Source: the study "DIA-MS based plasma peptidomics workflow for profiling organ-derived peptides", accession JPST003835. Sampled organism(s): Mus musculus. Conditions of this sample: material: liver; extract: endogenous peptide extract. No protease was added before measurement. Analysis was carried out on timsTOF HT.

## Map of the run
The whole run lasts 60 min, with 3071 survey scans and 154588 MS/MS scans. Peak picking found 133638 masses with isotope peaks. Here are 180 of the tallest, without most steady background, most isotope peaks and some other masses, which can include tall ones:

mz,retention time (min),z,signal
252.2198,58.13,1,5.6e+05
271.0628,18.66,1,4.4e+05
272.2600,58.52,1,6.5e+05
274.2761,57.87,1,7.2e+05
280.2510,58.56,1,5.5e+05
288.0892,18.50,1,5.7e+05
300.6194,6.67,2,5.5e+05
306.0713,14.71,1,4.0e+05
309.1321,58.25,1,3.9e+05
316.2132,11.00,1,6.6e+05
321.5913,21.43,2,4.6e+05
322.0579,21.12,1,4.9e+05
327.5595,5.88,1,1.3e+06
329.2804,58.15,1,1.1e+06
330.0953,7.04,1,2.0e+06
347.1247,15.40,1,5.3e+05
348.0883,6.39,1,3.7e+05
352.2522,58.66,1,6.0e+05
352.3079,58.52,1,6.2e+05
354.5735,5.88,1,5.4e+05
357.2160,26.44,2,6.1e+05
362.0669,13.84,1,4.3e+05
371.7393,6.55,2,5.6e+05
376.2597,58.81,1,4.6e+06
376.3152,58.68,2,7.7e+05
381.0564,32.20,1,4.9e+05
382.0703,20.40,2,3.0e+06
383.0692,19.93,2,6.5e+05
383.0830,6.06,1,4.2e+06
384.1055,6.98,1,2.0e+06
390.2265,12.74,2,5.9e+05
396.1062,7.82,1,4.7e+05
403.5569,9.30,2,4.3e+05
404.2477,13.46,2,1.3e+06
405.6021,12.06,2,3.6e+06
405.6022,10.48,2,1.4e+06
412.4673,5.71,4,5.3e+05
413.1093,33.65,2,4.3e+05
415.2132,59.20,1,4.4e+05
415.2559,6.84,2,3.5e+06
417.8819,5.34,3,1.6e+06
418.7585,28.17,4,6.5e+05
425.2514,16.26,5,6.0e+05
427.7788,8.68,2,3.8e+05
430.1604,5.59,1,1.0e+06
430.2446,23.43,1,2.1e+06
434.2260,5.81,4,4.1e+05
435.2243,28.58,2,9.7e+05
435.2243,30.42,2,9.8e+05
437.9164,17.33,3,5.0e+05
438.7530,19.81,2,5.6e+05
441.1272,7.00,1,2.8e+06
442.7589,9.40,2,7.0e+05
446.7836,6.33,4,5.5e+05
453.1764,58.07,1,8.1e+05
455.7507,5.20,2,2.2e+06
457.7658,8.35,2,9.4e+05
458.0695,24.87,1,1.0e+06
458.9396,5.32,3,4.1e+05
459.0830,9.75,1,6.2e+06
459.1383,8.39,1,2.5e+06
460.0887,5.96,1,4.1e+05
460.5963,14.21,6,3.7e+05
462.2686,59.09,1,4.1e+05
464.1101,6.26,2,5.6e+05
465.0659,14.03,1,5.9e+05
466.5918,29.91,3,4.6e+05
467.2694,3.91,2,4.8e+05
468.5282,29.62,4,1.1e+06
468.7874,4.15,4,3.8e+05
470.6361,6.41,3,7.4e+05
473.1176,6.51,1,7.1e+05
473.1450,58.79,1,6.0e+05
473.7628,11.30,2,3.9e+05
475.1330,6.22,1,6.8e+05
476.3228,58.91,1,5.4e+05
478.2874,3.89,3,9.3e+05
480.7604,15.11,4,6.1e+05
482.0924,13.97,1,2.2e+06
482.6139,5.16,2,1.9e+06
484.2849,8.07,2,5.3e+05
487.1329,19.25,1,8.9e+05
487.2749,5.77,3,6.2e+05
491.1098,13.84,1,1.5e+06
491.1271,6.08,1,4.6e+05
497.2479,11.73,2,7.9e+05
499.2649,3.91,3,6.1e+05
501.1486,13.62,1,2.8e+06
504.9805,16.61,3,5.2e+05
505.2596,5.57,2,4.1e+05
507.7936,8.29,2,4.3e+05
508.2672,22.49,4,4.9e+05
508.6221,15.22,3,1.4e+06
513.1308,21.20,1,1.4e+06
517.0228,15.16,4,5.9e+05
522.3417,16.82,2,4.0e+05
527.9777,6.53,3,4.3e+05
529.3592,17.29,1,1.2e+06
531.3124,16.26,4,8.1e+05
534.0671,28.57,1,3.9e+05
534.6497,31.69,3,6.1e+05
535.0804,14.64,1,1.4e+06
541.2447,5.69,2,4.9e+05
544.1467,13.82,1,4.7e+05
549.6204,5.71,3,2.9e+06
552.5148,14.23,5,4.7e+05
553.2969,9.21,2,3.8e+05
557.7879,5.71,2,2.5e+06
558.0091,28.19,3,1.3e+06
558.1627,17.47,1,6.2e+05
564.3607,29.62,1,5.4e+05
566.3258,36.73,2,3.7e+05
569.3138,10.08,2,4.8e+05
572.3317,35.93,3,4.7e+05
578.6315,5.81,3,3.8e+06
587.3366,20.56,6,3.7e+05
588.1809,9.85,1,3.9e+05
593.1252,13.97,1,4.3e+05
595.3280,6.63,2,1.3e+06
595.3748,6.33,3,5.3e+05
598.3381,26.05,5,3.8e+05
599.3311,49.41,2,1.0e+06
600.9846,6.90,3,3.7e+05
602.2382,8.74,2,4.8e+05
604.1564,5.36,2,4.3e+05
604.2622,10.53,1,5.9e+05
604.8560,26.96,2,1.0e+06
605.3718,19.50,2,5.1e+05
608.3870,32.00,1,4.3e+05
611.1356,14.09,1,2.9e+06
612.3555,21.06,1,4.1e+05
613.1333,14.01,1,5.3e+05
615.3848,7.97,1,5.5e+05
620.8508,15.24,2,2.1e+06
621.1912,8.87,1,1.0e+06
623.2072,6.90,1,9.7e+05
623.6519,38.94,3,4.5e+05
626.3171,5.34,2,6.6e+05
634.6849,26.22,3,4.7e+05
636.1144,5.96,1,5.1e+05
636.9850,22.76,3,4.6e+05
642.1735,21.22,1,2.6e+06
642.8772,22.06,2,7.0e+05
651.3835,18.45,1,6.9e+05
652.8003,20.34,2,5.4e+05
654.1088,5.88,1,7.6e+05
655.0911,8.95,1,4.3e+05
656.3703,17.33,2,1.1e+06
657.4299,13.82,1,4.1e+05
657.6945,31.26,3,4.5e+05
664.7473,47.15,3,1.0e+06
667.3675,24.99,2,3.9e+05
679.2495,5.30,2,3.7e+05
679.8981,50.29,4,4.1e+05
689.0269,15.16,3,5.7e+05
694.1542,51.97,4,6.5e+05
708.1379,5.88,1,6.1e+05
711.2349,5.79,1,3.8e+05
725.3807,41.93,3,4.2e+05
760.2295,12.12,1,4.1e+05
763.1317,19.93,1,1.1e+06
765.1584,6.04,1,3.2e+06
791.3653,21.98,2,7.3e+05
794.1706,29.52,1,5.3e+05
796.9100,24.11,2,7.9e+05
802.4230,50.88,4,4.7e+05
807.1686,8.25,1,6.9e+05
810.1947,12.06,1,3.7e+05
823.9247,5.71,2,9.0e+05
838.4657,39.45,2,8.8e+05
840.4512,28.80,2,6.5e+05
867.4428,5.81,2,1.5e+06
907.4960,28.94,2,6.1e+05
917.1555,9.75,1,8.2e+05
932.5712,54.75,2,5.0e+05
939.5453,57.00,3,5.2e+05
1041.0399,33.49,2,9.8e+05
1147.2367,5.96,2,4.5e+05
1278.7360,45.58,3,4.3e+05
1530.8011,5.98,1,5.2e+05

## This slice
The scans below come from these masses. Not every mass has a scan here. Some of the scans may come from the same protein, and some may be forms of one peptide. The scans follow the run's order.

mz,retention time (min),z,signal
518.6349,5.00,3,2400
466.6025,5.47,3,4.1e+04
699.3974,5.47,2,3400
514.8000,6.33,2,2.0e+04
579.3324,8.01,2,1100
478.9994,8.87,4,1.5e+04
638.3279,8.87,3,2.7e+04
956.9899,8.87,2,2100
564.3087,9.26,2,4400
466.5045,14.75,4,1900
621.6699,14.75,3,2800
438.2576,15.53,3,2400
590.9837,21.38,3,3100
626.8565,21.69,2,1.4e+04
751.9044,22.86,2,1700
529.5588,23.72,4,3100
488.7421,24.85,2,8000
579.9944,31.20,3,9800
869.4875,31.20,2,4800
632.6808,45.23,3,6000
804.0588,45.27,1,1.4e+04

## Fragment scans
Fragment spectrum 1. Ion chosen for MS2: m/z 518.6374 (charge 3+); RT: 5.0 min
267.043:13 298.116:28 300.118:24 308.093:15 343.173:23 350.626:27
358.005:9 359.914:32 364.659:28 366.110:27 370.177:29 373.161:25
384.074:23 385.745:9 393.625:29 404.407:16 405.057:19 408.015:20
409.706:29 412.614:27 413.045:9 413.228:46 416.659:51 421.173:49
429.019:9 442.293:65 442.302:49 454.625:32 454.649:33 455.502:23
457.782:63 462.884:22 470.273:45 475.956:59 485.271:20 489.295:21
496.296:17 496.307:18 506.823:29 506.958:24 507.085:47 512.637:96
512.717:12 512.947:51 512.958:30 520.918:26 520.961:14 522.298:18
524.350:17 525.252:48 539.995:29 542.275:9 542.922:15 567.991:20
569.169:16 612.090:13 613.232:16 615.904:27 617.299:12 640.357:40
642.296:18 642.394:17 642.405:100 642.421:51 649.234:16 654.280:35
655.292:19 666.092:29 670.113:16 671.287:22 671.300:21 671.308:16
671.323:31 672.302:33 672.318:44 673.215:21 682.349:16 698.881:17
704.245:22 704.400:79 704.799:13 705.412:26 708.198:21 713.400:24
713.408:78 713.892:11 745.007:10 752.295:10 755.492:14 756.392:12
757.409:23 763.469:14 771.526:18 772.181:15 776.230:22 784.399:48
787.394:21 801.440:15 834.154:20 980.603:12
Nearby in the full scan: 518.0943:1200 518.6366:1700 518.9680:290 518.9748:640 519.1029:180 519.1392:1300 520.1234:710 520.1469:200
Possible identities:
  RNAAEELKPRNKK [0.99]
Ion assignments: {"y5": 642.405, "p-H2O+++": 512.637, "b12++": 704.400, "y7++": 442.293, "b5-NH3": 525.252, "b7": 784.399, "b4": 413.228, "b11++": 640.357, "b6-NH3": 654.280, "p-NH3+++": 512.958, "y8++": 506.823, "b6": 671.308, "b5": 542.275}

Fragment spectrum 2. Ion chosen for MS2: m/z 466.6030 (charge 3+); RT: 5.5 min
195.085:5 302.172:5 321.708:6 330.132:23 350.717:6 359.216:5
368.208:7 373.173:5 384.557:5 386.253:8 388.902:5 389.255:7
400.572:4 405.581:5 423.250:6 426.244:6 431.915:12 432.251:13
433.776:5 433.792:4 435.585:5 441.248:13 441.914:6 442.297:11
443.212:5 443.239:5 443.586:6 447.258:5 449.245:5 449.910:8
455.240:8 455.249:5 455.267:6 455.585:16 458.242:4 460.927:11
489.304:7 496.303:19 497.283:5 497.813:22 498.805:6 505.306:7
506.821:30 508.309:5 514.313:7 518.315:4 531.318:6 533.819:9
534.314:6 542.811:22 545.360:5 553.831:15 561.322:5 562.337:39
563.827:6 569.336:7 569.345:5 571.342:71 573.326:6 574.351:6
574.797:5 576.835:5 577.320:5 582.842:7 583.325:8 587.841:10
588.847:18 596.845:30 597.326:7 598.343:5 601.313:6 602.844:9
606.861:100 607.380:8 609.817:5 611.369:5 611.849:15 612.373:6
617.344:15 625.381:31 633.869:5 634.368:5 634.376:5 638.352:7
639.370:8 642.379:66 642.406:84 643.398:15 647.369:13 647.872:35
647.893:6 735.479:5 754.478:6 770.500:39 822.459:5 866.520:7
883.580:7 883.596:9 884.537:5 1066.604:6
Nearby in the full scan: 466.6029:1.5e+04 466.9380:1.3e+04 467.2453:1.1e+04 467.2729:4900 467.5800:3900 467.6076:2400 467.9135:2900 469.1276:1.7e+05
Compared with scan 1, the neutral mass is about 156.10 Da lighter. The peaks in common include scan 1's y5, y7++ and y8++.
Possible identities:
  NAAEELKPRNKK [0.99]
Ion assignments: {"y10++": 606.861, "y5": 642.406, "y9++": 571.342, "y11++": 642.379, "y9-H2O++": 562.337, "y6": 770.500, "y5-NH3": 625.381, "y8++": 506.821, "internal AEE": 330.132, "y8-H2O++": 497.813, "internal KPRN": 496.303, "b11-H2O++": 617.344, "y7++": 442.297, "p-NH3+++": 460.927, "internal PRN": 368.208, "y7": 883.580, "y3": 389.255, "y5++": 321.708, "y10-NH3++": 598.343, "y11-NH3++ M+1": 634.376, "y11-NH3++": 633.869, "y11-NH3++ M+1": 634.368, "y4": 545.360, "y7-NH3++": 433.776}

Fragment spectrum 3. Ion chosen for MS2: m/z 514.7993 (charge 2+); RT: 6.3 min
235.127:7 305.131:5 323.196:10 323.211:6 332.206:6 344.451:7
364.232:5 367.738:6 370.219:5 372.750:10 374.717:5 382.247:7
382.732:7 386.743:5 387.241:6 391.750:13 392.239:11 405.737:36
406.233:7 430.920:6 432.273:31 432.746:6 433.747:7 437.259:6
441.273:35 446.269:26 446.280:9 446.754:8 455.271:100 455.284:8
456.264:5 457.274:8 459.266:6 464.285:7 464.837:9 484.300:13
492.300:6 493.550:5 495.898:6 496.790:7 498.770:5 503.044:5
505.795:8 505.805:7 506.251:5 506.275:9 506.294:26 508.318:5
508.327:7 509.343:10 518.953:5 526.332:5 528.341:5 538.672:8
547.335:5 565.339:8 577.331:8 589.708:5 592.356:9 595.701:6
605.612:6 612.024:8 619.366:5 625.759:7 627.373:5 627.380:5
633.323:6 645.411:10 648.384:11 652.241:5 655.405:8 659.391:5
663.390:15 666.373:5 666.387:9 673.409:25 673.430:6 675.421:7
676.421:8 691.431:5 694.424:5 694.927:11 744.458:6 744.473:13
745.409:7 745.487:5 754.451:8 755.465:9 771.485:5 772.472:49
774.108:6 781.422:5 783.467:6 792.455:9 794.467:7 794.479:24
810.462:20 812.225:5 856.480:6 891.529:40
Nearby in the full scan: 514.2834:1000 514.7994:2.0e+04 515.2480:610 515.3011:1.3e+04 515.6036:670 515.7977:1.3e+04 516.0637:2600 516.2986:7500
Possible identities:
  HPKTKAFVT [0.99]
Ion assignments: {"b8++": 455.271, "y8": 891.529, "b7++": 405.737, "y8++": 446.269, "p-NH3++": 506.294, "internal PKTKAF": 673.409, "y7": 794.479, "b7": 810.462, "b6": 663.390, "y6-H2O": 648.384, "b6-H2O++": 323.196, "b5": 592.356, "internal KAFV": 446.280, "y6": 666.387, "b7-H2O": 792.455, "p-H2O++": 505.795, "b8-NH3++": 446.754, "y5": 565.339, "y8-H2O++": 437.259, "b6++": 332.206, "y5-H2O": 547.335, "internal PKTKA": 526.332}

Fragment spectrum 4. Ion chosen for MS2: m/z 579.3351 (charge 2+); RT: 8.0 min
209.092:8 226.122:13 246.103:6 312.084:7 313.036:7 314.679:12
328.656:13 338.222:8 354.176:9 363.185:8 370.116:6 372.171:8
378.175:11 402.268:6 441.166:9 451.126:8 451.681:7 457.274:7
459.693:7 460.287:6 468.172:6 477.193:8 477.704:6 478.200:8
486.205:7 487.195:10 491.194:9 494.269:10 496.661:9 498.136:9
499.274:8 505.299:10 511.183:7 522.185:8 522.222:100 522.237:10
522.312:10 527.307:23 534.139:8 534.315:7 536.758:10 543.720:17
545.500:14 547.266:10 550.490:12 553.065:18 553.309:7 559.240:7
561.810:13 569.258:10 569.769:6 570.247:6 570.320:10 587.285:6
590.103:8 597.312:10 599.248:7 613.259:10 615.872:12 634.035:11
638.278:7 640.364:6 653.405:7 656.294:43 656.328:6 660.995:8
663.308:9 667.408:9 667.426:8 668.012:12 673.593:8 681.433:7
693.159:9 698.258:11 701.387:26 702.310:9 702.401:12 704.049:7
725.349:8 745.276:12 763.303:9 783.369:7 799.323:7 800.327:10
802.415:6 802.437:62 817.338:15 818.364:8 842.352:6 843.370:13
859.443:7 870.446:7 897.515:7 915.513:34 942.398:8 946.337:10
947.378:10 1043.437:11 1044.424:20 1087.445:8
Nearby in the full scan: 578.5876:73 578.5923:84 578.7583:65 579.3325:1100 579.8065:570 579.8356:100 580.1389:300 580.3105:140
Possible identities:
  NKITPIQSKE [0.99]
Ion assignments: {"y7": 802.437, "y8": 915.513, "y6": 701.387, "b2-NH3": 226.122, "p-H2O++": 570.320, "y9++": 522.312, "b6": 667.408, "y3": 363.185, "b3-H2O": 338.222, "b4": 457.274, "y8-H2O": 897.515}

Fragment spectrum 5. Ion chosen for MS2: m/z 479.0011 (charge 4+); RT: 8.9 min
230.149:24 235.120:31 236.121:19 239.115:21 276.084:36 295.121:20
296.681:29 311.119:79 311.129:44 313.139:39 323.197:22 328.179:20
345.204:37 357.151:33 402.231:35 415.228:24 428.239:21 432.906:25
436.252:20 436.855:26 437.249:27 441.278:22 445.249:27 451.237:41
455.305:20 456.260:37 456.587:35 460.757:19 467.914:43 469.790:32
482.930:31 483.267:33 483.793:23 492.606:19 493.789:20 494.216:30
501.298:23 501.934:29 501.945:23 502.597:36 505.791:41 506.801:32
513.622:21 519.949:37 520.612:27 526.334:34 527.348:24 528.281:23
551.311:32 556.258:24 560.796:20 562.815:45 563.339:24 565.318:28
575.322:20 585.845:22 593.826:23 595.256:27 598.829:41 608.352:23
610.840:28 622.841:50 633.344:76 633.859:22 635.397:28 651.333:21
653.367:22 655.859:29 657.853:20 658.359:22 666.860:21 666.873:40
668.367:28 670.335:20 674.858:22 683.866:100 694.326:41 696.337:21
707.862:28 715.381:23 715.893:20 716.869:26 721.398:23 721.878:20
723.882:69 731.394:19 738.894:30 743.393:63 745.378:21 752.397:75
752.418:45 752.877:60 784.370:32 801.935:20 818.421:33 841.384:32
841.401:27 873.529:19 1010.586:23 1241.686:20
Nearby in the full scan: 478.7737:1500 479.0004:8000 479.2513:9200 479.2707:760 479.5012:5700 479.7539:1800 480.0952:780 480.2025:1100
Possible identities:
  HPKTKAFVTHGGANGVYE [0.90]
Ion assignments: {"y2": 311.119, "b15++": 752.397, "b14++": 723.882, "b15-H2O++": 743.393, "b12-NH3++": 622.841, "b9++": 505.791, "b3-H2O": 345.204, "b11+++": 402.231, "internal PKTKA": 526.334, "b14+++ M+1": 483.267, "b2": 235.120, "b14+++": 482.930, "y10-NH3++": 494.216, "b5++": 296.681, "b15+++": 501.934, "b10-H2O++": 565.318, "b14-NH3++": 715.381, "b11-H2O++": 593.826, "b9": 1010.586, "b13-NH3++": 658.359, "b6-H2O++": 323.197, "b13++": 666.860, "b16++": 801.935, "b5-NH3": 575.322, "b13-H2O++": 657.853}

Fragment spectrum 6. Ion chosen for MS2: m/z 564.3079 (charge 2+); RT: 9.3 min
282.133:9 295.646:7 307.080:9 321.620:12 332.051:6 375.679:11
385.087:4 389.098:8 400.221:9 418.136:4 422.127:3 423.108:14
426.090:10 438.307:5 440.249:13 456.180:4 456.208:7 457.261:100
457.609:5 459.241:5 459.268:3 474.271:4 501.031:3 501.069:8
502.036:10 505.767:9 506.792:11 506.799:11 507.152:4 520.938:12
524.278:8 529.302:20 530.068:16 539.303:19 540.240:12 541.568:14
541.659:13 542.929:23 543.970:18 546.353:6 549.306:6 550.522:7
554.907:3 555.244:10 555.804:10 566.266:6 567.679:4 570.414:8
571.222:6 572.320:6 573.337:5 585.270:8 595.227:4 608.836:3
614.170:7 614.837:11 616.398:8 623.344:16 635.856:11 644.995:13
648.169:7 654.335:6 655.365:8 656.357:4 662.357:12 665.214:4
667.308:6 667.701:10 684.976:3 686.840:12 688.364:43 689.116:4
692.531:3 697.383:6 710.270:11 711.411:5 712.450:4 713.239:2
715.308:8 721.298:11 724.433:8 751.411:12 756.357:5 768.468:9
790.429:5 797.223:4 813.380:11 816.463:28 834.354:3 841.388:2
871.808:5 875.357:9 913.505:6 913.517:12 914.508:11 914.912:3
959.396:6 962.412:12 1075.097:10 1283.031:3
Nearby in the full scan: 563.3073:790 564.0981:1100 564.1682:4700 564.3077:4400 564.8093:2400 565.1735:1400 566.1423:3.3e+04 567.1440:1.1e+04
Possible identities:
  DVPKDVTRPT [0.99]
Ion assignments: {"y8++": 457.261, "y6": 688.364, "y7": 816.463, "b4": 440.249, "y9++": 506.792, "y7-NH3++": 400.221, "b6": 654.335, "y8": 913.505, "y5": 573.337, "y4": 474.271}

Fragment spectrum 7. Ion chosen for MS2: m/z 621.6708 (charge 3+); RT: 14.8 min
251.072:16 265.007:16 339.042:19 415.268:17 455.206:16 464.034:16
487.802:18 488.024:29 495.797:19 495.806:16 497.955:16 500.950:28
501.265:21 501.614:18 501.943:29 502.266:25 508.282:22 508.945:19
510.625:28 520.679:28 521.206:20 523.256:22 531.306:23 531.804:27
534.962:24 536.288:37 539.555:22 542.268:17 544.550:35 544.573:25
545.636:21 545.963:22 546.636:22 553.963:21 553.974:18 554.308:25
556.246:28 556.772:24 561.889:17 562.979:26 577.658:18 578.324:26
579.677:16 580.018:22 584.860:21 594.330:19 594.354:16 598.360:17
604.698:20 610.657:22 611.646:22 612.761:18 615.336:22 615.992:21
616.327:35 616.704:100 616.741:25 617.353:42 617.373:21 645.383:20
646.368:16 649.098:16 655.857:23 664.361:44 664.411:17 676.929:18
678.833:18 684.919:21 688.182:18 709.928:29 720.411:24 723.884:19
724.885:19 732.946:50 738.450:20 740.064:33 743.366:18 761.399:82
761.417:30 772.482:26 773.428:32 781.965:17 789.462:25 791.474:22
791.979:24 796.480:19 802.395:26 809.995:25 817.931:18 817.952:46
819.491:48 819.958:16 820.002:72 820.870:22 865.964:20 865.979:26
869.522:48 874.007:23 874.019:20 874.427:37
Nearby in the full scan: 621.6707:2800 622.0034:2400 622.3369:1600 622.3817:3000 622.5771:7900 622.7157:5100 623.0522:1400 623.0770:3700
Possible identities:
  DLLGHPKTKAFVTHGGAN [0.99]
Ion assignments: {"y15++": 761.399, "y16++": 817.952, "y13++": 664.361, "b5": 536.288, "p-NH3+++ M+1": 616.327, "b14++": 773.428, "b7": 761.417, "y6": 556.246, "b10++ M+1": 531.804, "y8": 802.395, "b10++": 531.306, "y13-NH3++": 655.857, "b6-H2O": 615.336, "p-NH3+++": 615.992, "y10++": 501.265, "b12-H2O++": 645.383, "b17++": 865.964, "b9++": 495.797, "y14-H2O++": 723.884, "y5": 455.206}

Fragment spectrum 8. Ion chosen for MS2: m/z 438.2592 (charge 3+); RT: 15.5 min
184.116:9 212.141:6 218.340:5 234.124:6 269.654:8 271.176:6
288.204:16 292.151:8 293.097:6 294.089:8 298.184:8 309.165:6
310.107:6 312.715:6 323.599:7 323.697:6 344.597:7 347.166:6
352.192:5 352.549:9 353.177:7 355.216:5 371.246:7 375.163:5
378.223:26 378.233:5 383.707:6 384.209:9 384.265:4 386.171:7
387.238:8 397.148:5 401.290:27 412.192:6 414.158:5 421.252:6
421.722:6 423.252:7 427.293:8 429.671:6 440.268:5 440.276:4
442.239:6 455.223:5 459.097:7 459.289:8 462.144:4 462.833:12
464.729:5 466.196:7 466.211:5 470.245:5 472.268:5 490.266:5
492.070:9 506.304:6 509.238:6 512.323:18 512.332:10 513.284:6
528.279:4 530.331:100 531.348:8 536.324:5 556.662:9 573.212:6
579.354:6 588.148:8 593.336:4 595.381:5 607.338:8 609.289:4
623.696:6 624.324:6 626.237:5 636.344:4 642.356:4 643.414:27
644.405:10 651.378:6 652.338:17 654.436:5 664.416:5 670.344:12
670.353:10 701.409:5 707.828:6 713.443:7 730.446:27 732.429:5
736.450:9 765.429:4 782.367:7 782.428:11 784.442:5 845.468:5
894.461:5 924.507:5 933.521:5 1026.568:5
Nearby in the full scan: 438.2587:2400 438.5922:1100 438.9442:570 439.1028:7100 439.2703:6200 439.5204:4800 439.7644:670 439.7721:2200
Possible identities:
  KKNPDSLELIR [0.99]
Ion assignments: {"y4": 530.331, "y3": 401.290, "y5": 643.414, "y6": 730.446, "y4-H2O": 512.323, "b6-H2O": 652.338, "y2": 288.204, "b6": 670.353, "b3": 371.246, "b7-NH3++": 383.707, "y2-NH3": 271.176, "b9++": 513.284, "y7": 845.468, "internal KNPD": 455.223, "b8-H2O": 894.461, "y8-H2O": 924.507, "b7-H2O": 765.429, "y3-NH3": 384.265, "a6": 642.356}

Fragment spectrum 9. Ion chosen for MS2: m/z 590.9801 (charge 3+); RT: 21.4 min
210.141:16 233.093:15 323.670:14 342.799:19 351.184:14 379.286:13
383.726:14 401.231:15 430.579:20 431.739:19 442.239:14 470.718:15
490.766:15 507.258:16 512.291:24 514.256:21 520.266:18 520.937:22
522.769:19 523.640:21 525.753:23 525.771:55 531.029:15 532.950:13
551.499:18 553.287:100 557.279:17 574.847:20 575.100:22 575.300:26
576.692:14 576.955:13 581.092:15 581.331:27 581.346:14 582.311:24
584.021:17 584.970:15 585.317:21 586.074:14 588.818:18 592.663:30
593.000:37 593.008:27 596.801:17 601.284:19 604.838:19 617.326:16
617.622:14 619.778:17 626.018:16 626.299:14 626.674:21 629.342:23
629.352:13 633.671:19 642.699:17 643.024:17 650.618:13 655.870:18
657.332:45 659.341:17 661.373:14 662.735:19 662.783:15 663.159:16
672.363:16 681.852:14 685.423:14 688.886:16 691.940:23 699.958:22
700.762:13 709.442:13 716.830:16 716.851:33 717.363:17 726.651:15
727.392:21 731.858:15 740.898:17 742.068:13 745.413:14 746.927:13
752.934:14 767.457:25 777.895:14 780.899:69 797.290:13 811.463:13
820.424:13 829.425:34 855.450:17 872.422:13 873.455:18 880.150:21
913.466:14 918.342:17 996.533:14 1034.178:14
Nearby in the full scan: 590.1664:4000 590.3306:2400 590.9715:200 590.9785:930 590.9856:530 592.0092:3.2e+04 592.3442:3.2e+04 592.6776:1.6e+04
Possible identities:
  LPKSVSDYDGKLSSFK [0.90]
Ion assignments: {"y15+++": 553.287, "y14++": 780.899, "y15++": 829.425, "y13++": 716.851, "y5": 581.331, "y14+++": 520.937, "y9-NH3++": 514.256, "b7": 727.392, "y9++": 522.769, "y7++": 383.726, "y15-H2O++": 820.424}

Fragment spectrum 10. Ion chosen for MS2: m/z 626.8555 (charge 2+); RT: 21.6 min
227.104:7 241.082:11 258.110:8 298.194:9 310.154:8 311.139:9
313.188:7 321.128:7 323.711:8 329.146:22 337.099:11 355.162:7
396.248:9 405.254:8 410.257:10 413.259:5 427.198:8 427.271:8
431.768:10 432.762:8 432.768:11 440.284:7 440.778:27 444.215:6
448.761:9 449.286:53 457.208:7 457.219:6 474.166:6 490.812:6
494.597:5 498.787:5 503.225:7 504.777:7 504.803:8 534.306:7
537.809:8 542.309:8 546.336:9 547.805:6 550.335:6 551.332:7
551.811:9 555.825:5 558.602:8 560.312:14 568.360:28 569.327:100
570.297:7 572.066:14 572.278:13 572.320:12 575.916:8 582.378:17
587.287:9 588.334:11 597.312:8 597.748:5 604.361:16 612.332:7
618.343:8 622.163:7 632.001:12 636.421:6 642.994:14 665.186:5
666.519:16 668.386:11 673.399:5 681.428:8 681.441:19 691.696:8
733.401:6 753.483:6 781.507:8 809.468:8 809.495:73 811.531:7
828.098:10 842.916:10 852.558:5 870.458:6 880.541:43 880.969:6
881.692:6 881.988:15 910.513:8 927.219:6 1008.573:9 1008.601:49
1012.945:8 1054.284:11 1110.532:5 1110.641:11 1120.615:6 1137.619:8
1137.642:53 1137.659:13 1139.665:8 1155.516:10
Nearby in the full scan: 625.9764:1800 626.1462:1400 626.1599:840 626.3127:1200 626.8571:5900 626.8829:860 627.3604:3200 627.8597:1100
Possible identities:
  QVRALLQAQEP [0.98]
Ion assignments: {"b10++": 569.327, "b7": 809.495, "b10": 1137.642, "b9": 1008.601, "b8": 880.541, "b5": 568.360, "b8++": 440.778, "internal AQE": 329.146, "b6": 681.441, "b10-H2O++": 560.312, "y5": 572.278, "b8-H2O++": 431.768, "b7-H2O++": 396.248, "y9-NH3": 1008.573, "internal AQE-H2O": 311.139, "b7++": 405.254, "internal QE": 258.110, "p-NH3++": 618.343, "b9++": 504.803, "a7": 781.507, "y9-NH3++": 504.777, "y3-H2O": 355.162, "b5-NH3": 551.332, "y2-H2O": 227.104, "internal LQA": 313.188, "internal QAQE": 457.208, "y4": 444.215, "b10-NH3": 1120.615}

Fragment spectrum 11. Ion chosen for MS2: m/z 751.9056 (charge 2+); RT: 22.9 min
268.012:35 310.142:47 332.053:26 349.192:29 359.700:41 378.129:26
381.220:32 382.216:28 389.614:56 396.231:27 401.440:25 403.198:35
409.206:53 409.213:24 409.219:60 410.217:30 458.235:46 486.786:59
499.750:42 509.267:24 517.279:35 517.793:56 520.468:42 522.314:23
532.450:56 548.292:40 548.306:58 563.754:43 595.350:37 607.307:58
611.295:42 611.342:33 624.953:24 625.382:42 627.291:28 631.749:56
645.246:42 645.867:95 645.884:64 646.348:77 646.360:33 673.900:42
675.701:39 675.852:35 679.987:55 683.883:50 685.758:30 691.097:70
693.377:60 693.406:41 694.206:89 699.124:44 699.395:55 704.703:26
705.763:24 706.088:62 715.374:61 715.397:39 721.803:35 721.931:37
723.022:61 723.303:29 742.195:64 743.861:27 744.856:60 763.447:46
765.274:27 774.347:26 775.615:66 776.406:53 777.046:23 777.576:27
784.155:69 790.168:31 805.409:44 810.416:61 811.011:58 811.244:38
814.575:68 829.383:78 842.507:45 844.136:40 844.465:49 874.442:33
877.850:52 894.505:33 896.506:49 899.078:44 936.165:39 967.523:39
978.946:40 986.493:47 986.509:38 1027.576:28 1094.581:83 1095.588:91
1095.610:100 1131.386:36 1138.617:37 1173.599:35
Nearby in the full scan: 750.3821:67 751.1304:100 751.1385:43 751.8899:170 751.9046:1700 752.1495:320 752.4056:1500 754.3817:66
Possible identities: no confident match

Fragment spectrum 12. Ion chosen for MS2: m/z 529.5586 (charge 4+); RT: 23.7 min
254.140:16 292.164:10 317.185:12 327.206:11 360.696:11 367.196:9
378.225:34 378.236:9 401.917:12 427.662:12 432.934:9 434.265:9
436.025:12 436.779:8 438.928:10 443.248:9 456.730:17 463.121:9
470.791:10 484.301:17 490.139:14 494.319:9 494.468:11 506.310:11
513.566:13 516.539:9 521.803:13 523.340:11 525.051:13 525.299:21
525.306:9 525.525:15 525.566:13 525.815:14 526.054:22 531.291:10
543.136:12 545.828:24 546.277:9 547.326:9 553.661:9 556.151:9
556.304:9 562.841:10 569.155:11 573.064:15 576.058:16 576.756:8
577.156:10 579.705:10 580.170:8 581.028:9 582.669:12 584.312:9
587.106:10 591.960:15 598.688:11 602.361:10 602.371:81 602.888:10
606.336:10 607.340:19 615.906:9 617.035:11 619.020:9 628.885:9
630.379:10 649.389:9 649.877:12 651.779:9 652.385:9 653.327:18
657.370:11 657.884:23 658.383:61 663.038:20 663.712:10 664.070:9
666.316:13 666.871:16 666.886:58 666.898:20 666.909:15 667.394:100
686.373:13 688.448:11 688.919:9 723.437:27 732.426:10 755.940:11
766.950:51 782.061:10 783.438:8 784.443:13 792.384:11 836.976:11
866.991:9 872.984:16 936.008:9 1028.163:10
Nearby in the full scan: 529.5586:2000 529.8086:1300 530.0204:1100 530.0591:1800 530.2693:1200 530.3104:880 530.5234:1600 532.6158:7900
Possible identities:
  KKNPDSLELIRSKAGRVFG [0.99]
Ion assignments: {"y11++": 602.371, "y12-NH3++": 658.383, "y12++": 666.886, "y14++": 766.950, "y13++": 723.437, "y10++": 545.828, "y12-H2O++": 657.884, "p-NH3++++": 525.299, "y18+++": 663.038, "b6-NH3": 653.327, "y16++": 872.984, "p-H2O++++": 525.051, "y11+++": 401.917, "b16+++": 598.688, "y6": 606.336, "b5++": 292.164, "internal SLEL": 443.248, "p-H2O++++ M+1": 525.306, "b7": 783.438}

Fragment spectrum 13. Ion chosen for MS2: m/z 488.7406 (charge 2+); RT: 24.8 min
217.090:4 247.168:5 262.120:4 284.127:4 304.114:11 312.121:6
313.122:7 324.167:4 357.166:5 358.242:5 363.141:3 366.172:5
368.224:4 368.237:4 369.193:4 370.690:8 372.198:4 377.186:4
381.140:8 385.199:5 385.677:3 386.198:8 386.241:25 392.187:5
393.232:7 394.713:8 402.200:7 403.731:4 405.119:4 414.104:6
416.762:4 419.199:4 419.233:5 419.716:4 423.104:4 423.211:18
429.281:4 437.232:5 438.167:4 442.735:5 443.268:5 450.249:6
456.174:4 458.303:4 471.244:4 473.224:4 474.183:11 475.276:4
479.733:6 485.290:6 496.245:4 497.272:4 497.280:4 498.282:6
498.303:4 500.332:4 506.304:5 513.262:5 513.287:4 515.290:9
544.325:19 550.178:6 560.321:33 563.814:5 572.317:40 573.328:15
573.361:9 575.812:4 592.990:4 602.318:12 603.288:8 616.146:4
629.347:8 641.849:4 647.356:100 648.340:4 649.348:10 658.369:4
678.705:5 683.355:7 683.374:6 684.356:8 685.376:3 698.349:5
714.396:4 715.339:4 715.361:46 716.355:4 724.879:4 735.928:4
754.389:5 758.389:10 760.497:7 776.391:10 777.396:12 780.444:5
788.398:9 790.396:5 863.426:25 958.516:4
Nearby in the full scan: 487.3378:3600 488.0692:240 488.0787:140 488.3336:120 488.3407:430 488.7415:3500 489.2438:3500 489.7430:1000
Possible identities:
  (+42.01)-ASESGKLWG [0.99]
Ion assignments: {"y6": 647.356, "b7": 715.361, "y5": 560.321, "y8": 863.426, "internal SGKL": 386.241, "y8-H2O++": 423.211, "internal SES": 304.114, "b5": 474.183, "y7": 776.391, "y7-H2O": 758.389, "y6-H2O": 629.347, "internal ESGK": 402.200, "y4-H2O": 485.290, "p-H2O++": 479.733, "b3-H2O": 312.121, "b7-NH3": 698.349, "y2": 262.120, "b5-H2O": 456.174}

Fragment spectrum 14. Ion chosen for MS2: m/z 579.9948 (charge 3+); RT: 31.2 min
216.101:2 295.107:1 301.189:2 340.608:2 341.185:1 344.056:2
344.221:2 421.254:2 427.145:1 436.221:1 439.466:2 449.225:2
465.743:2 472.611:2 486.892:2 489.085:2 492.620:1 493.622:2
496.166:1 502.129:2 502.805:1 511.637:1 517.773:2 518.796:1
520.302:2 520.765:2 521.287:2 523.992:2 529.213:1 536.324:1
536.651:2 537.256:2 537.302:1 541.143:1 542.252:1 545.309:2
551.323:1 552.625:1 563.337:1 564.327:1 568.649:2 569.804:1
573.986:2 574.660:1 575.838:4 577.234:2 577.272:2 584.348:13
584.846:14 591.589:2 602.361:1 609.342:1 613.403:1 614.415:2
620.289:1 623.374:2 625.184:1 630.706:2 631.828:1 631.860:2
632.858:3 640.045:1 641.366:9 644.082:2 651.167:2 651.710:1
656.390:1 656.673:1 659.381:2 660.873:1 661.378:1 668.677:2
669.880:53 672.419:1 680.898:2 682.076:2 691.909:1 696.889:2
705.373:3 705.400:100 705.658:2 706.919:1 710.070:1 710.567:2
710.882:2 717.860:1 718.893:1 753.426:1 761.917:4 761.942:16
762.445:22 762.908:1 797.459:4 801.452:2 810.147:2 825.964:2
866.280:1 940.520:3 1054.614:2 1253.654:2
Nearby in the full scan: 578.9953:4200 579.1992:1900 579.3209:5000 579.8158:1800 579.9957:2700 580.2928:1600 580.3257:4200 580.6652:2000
Possible identities:
  SGAIAGNPLGVDRELLR [0.99]
Ion assignments: {"y13++": 705.400, "y12++": 669.880, "y14++ M+1": 762.445, "y14++": 761.942, "y10++ M+1": 584.846, "y10++": 584.348, "y11++": 641.366, "y15++": 797.459, "y10-NH3++": 575.838, "y8-NH3": 940.520, "y11-NH3++": 632.858, "p-H2O+++": 573.986, "b3": 216.101, "y13-NH3++": 696.889, "y16++": 825.964, "y6": 801.452, "y14-NH3++": 753.426, "y12-NH3++": 661.378, "y12-H2O++": 660.873}

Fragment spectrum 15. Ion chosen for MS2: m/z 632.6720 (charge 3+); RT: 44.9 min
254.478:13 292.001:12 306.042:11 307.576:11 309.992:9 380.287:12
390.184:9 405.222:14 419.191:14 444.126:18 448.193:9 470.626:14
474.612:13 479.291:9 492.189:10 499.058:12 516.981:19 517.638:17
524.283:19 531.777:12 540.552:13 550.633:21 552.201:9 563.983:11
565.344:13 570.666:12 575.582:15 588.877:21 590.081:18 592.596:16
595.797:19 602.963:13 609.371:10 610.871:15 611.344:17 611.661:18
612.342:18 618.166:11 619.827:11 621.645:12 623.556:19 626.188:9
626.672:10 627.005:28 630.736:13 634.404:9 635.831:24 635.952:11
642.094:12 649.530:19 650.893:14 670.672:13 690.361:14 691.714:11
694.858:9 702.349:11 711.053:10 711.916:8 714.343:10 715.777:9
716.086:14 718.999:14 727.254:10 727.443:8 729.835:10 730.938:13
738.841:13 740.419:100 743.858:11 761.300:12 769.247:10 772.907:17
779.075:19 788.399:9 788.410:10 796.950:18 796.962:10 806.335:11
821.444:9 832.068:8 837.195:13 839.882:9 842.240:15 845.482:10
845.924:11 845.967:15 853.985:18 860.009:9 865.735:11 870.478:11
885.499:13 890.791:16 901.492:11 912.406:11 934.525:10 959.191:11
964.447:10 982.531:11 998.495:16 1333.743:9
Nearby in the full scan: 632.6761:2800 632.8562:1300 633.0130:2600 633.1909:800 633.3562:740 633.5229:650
Possible identities:
  (+42.01)-M(+15.99)NIFDRKINFDALLK [0.90]
Ion assignments: {"y12++": 740.419, "b9++": 595.797, "y14++": 853.985, "p-CH4SO+++": 611.344, "p-H2O+++": 626.672, "y10++": 609.371, "y13++": 796.962}

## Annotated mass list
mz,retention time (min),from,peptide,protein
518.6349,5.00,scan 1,RNAAEELKPRNKK,Rae1
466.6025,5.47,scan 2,NAAEELKPRNKK,Rae1
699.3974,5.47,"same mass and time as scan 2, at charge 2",NAAEELKPRNKK,Rae1
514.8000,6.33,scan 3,HPKTKAFVT,Ugt2b17
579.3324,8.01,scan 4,NKITPIQSKE,Ak4
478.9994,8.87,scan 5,HPKTKAFVTHGGANGVYE,Ugt2b17
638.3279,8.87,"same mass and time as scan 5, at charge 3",HPKTKAFVTHGGANGVYE,Ugt2b17
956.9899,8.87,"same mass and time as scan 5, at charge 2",HPKTKAFVTHGGANGVYE,Ugt2b17
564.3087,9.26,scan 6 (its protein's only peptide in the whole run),DVPKDVTRPT,Mrps10 (rests on one peptide)
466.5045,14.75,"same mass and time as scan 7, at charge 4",DLLGHPKTKAFVTHGGAN,Ugt2b17
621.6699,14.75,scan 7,DLLGHPKTKAFVTHGGAN,Ugt2b17
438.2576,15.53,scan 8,KKNPDSLELIR,Asl
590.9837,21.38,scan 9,LPKSVSDYDGKLSSFK,P4hb
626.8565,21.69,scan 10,QVRALLQAQEP,Asl
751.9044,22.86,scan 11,not assigned,-
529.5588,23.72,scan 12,KKNPDSLELIRSKAGRVFG,Asl
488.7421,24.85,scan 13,(+42.01)-ASESGKLWG,Asl
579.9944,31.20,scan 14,SGAIAGNPLGVDRELLR,Asl
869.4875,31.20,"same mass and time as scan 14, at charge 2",SGAIAGNPLGVDRELLR,Asl
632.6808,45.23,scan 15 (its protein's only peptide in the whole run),(+42.01)-M(+15.99)NIFDRKINFDALLK,Tmbim6 (rests on one peptide)
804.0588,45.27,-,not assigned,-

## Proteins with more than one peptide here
- Scans 1 and 2: 2 peptides of mRNA export factor (Rae1, Q8C570). These scans cover residues 356-368 of its 368 residues.
- Scans 3, 5 and 7: 3 peptides of UDP-glucuronosyltransferase 2B17 (Ugt2b17, P17717). These scans cover residues 362-383 of its 530 residues.
- Scans 8, 10, 12, 13 and 14: 5 peptides of Argininosuccinate lyase (Asl, Q91YI0). These scans cover residues 2-10, 201-217, 287-305 and 454-464 of its 464 residues.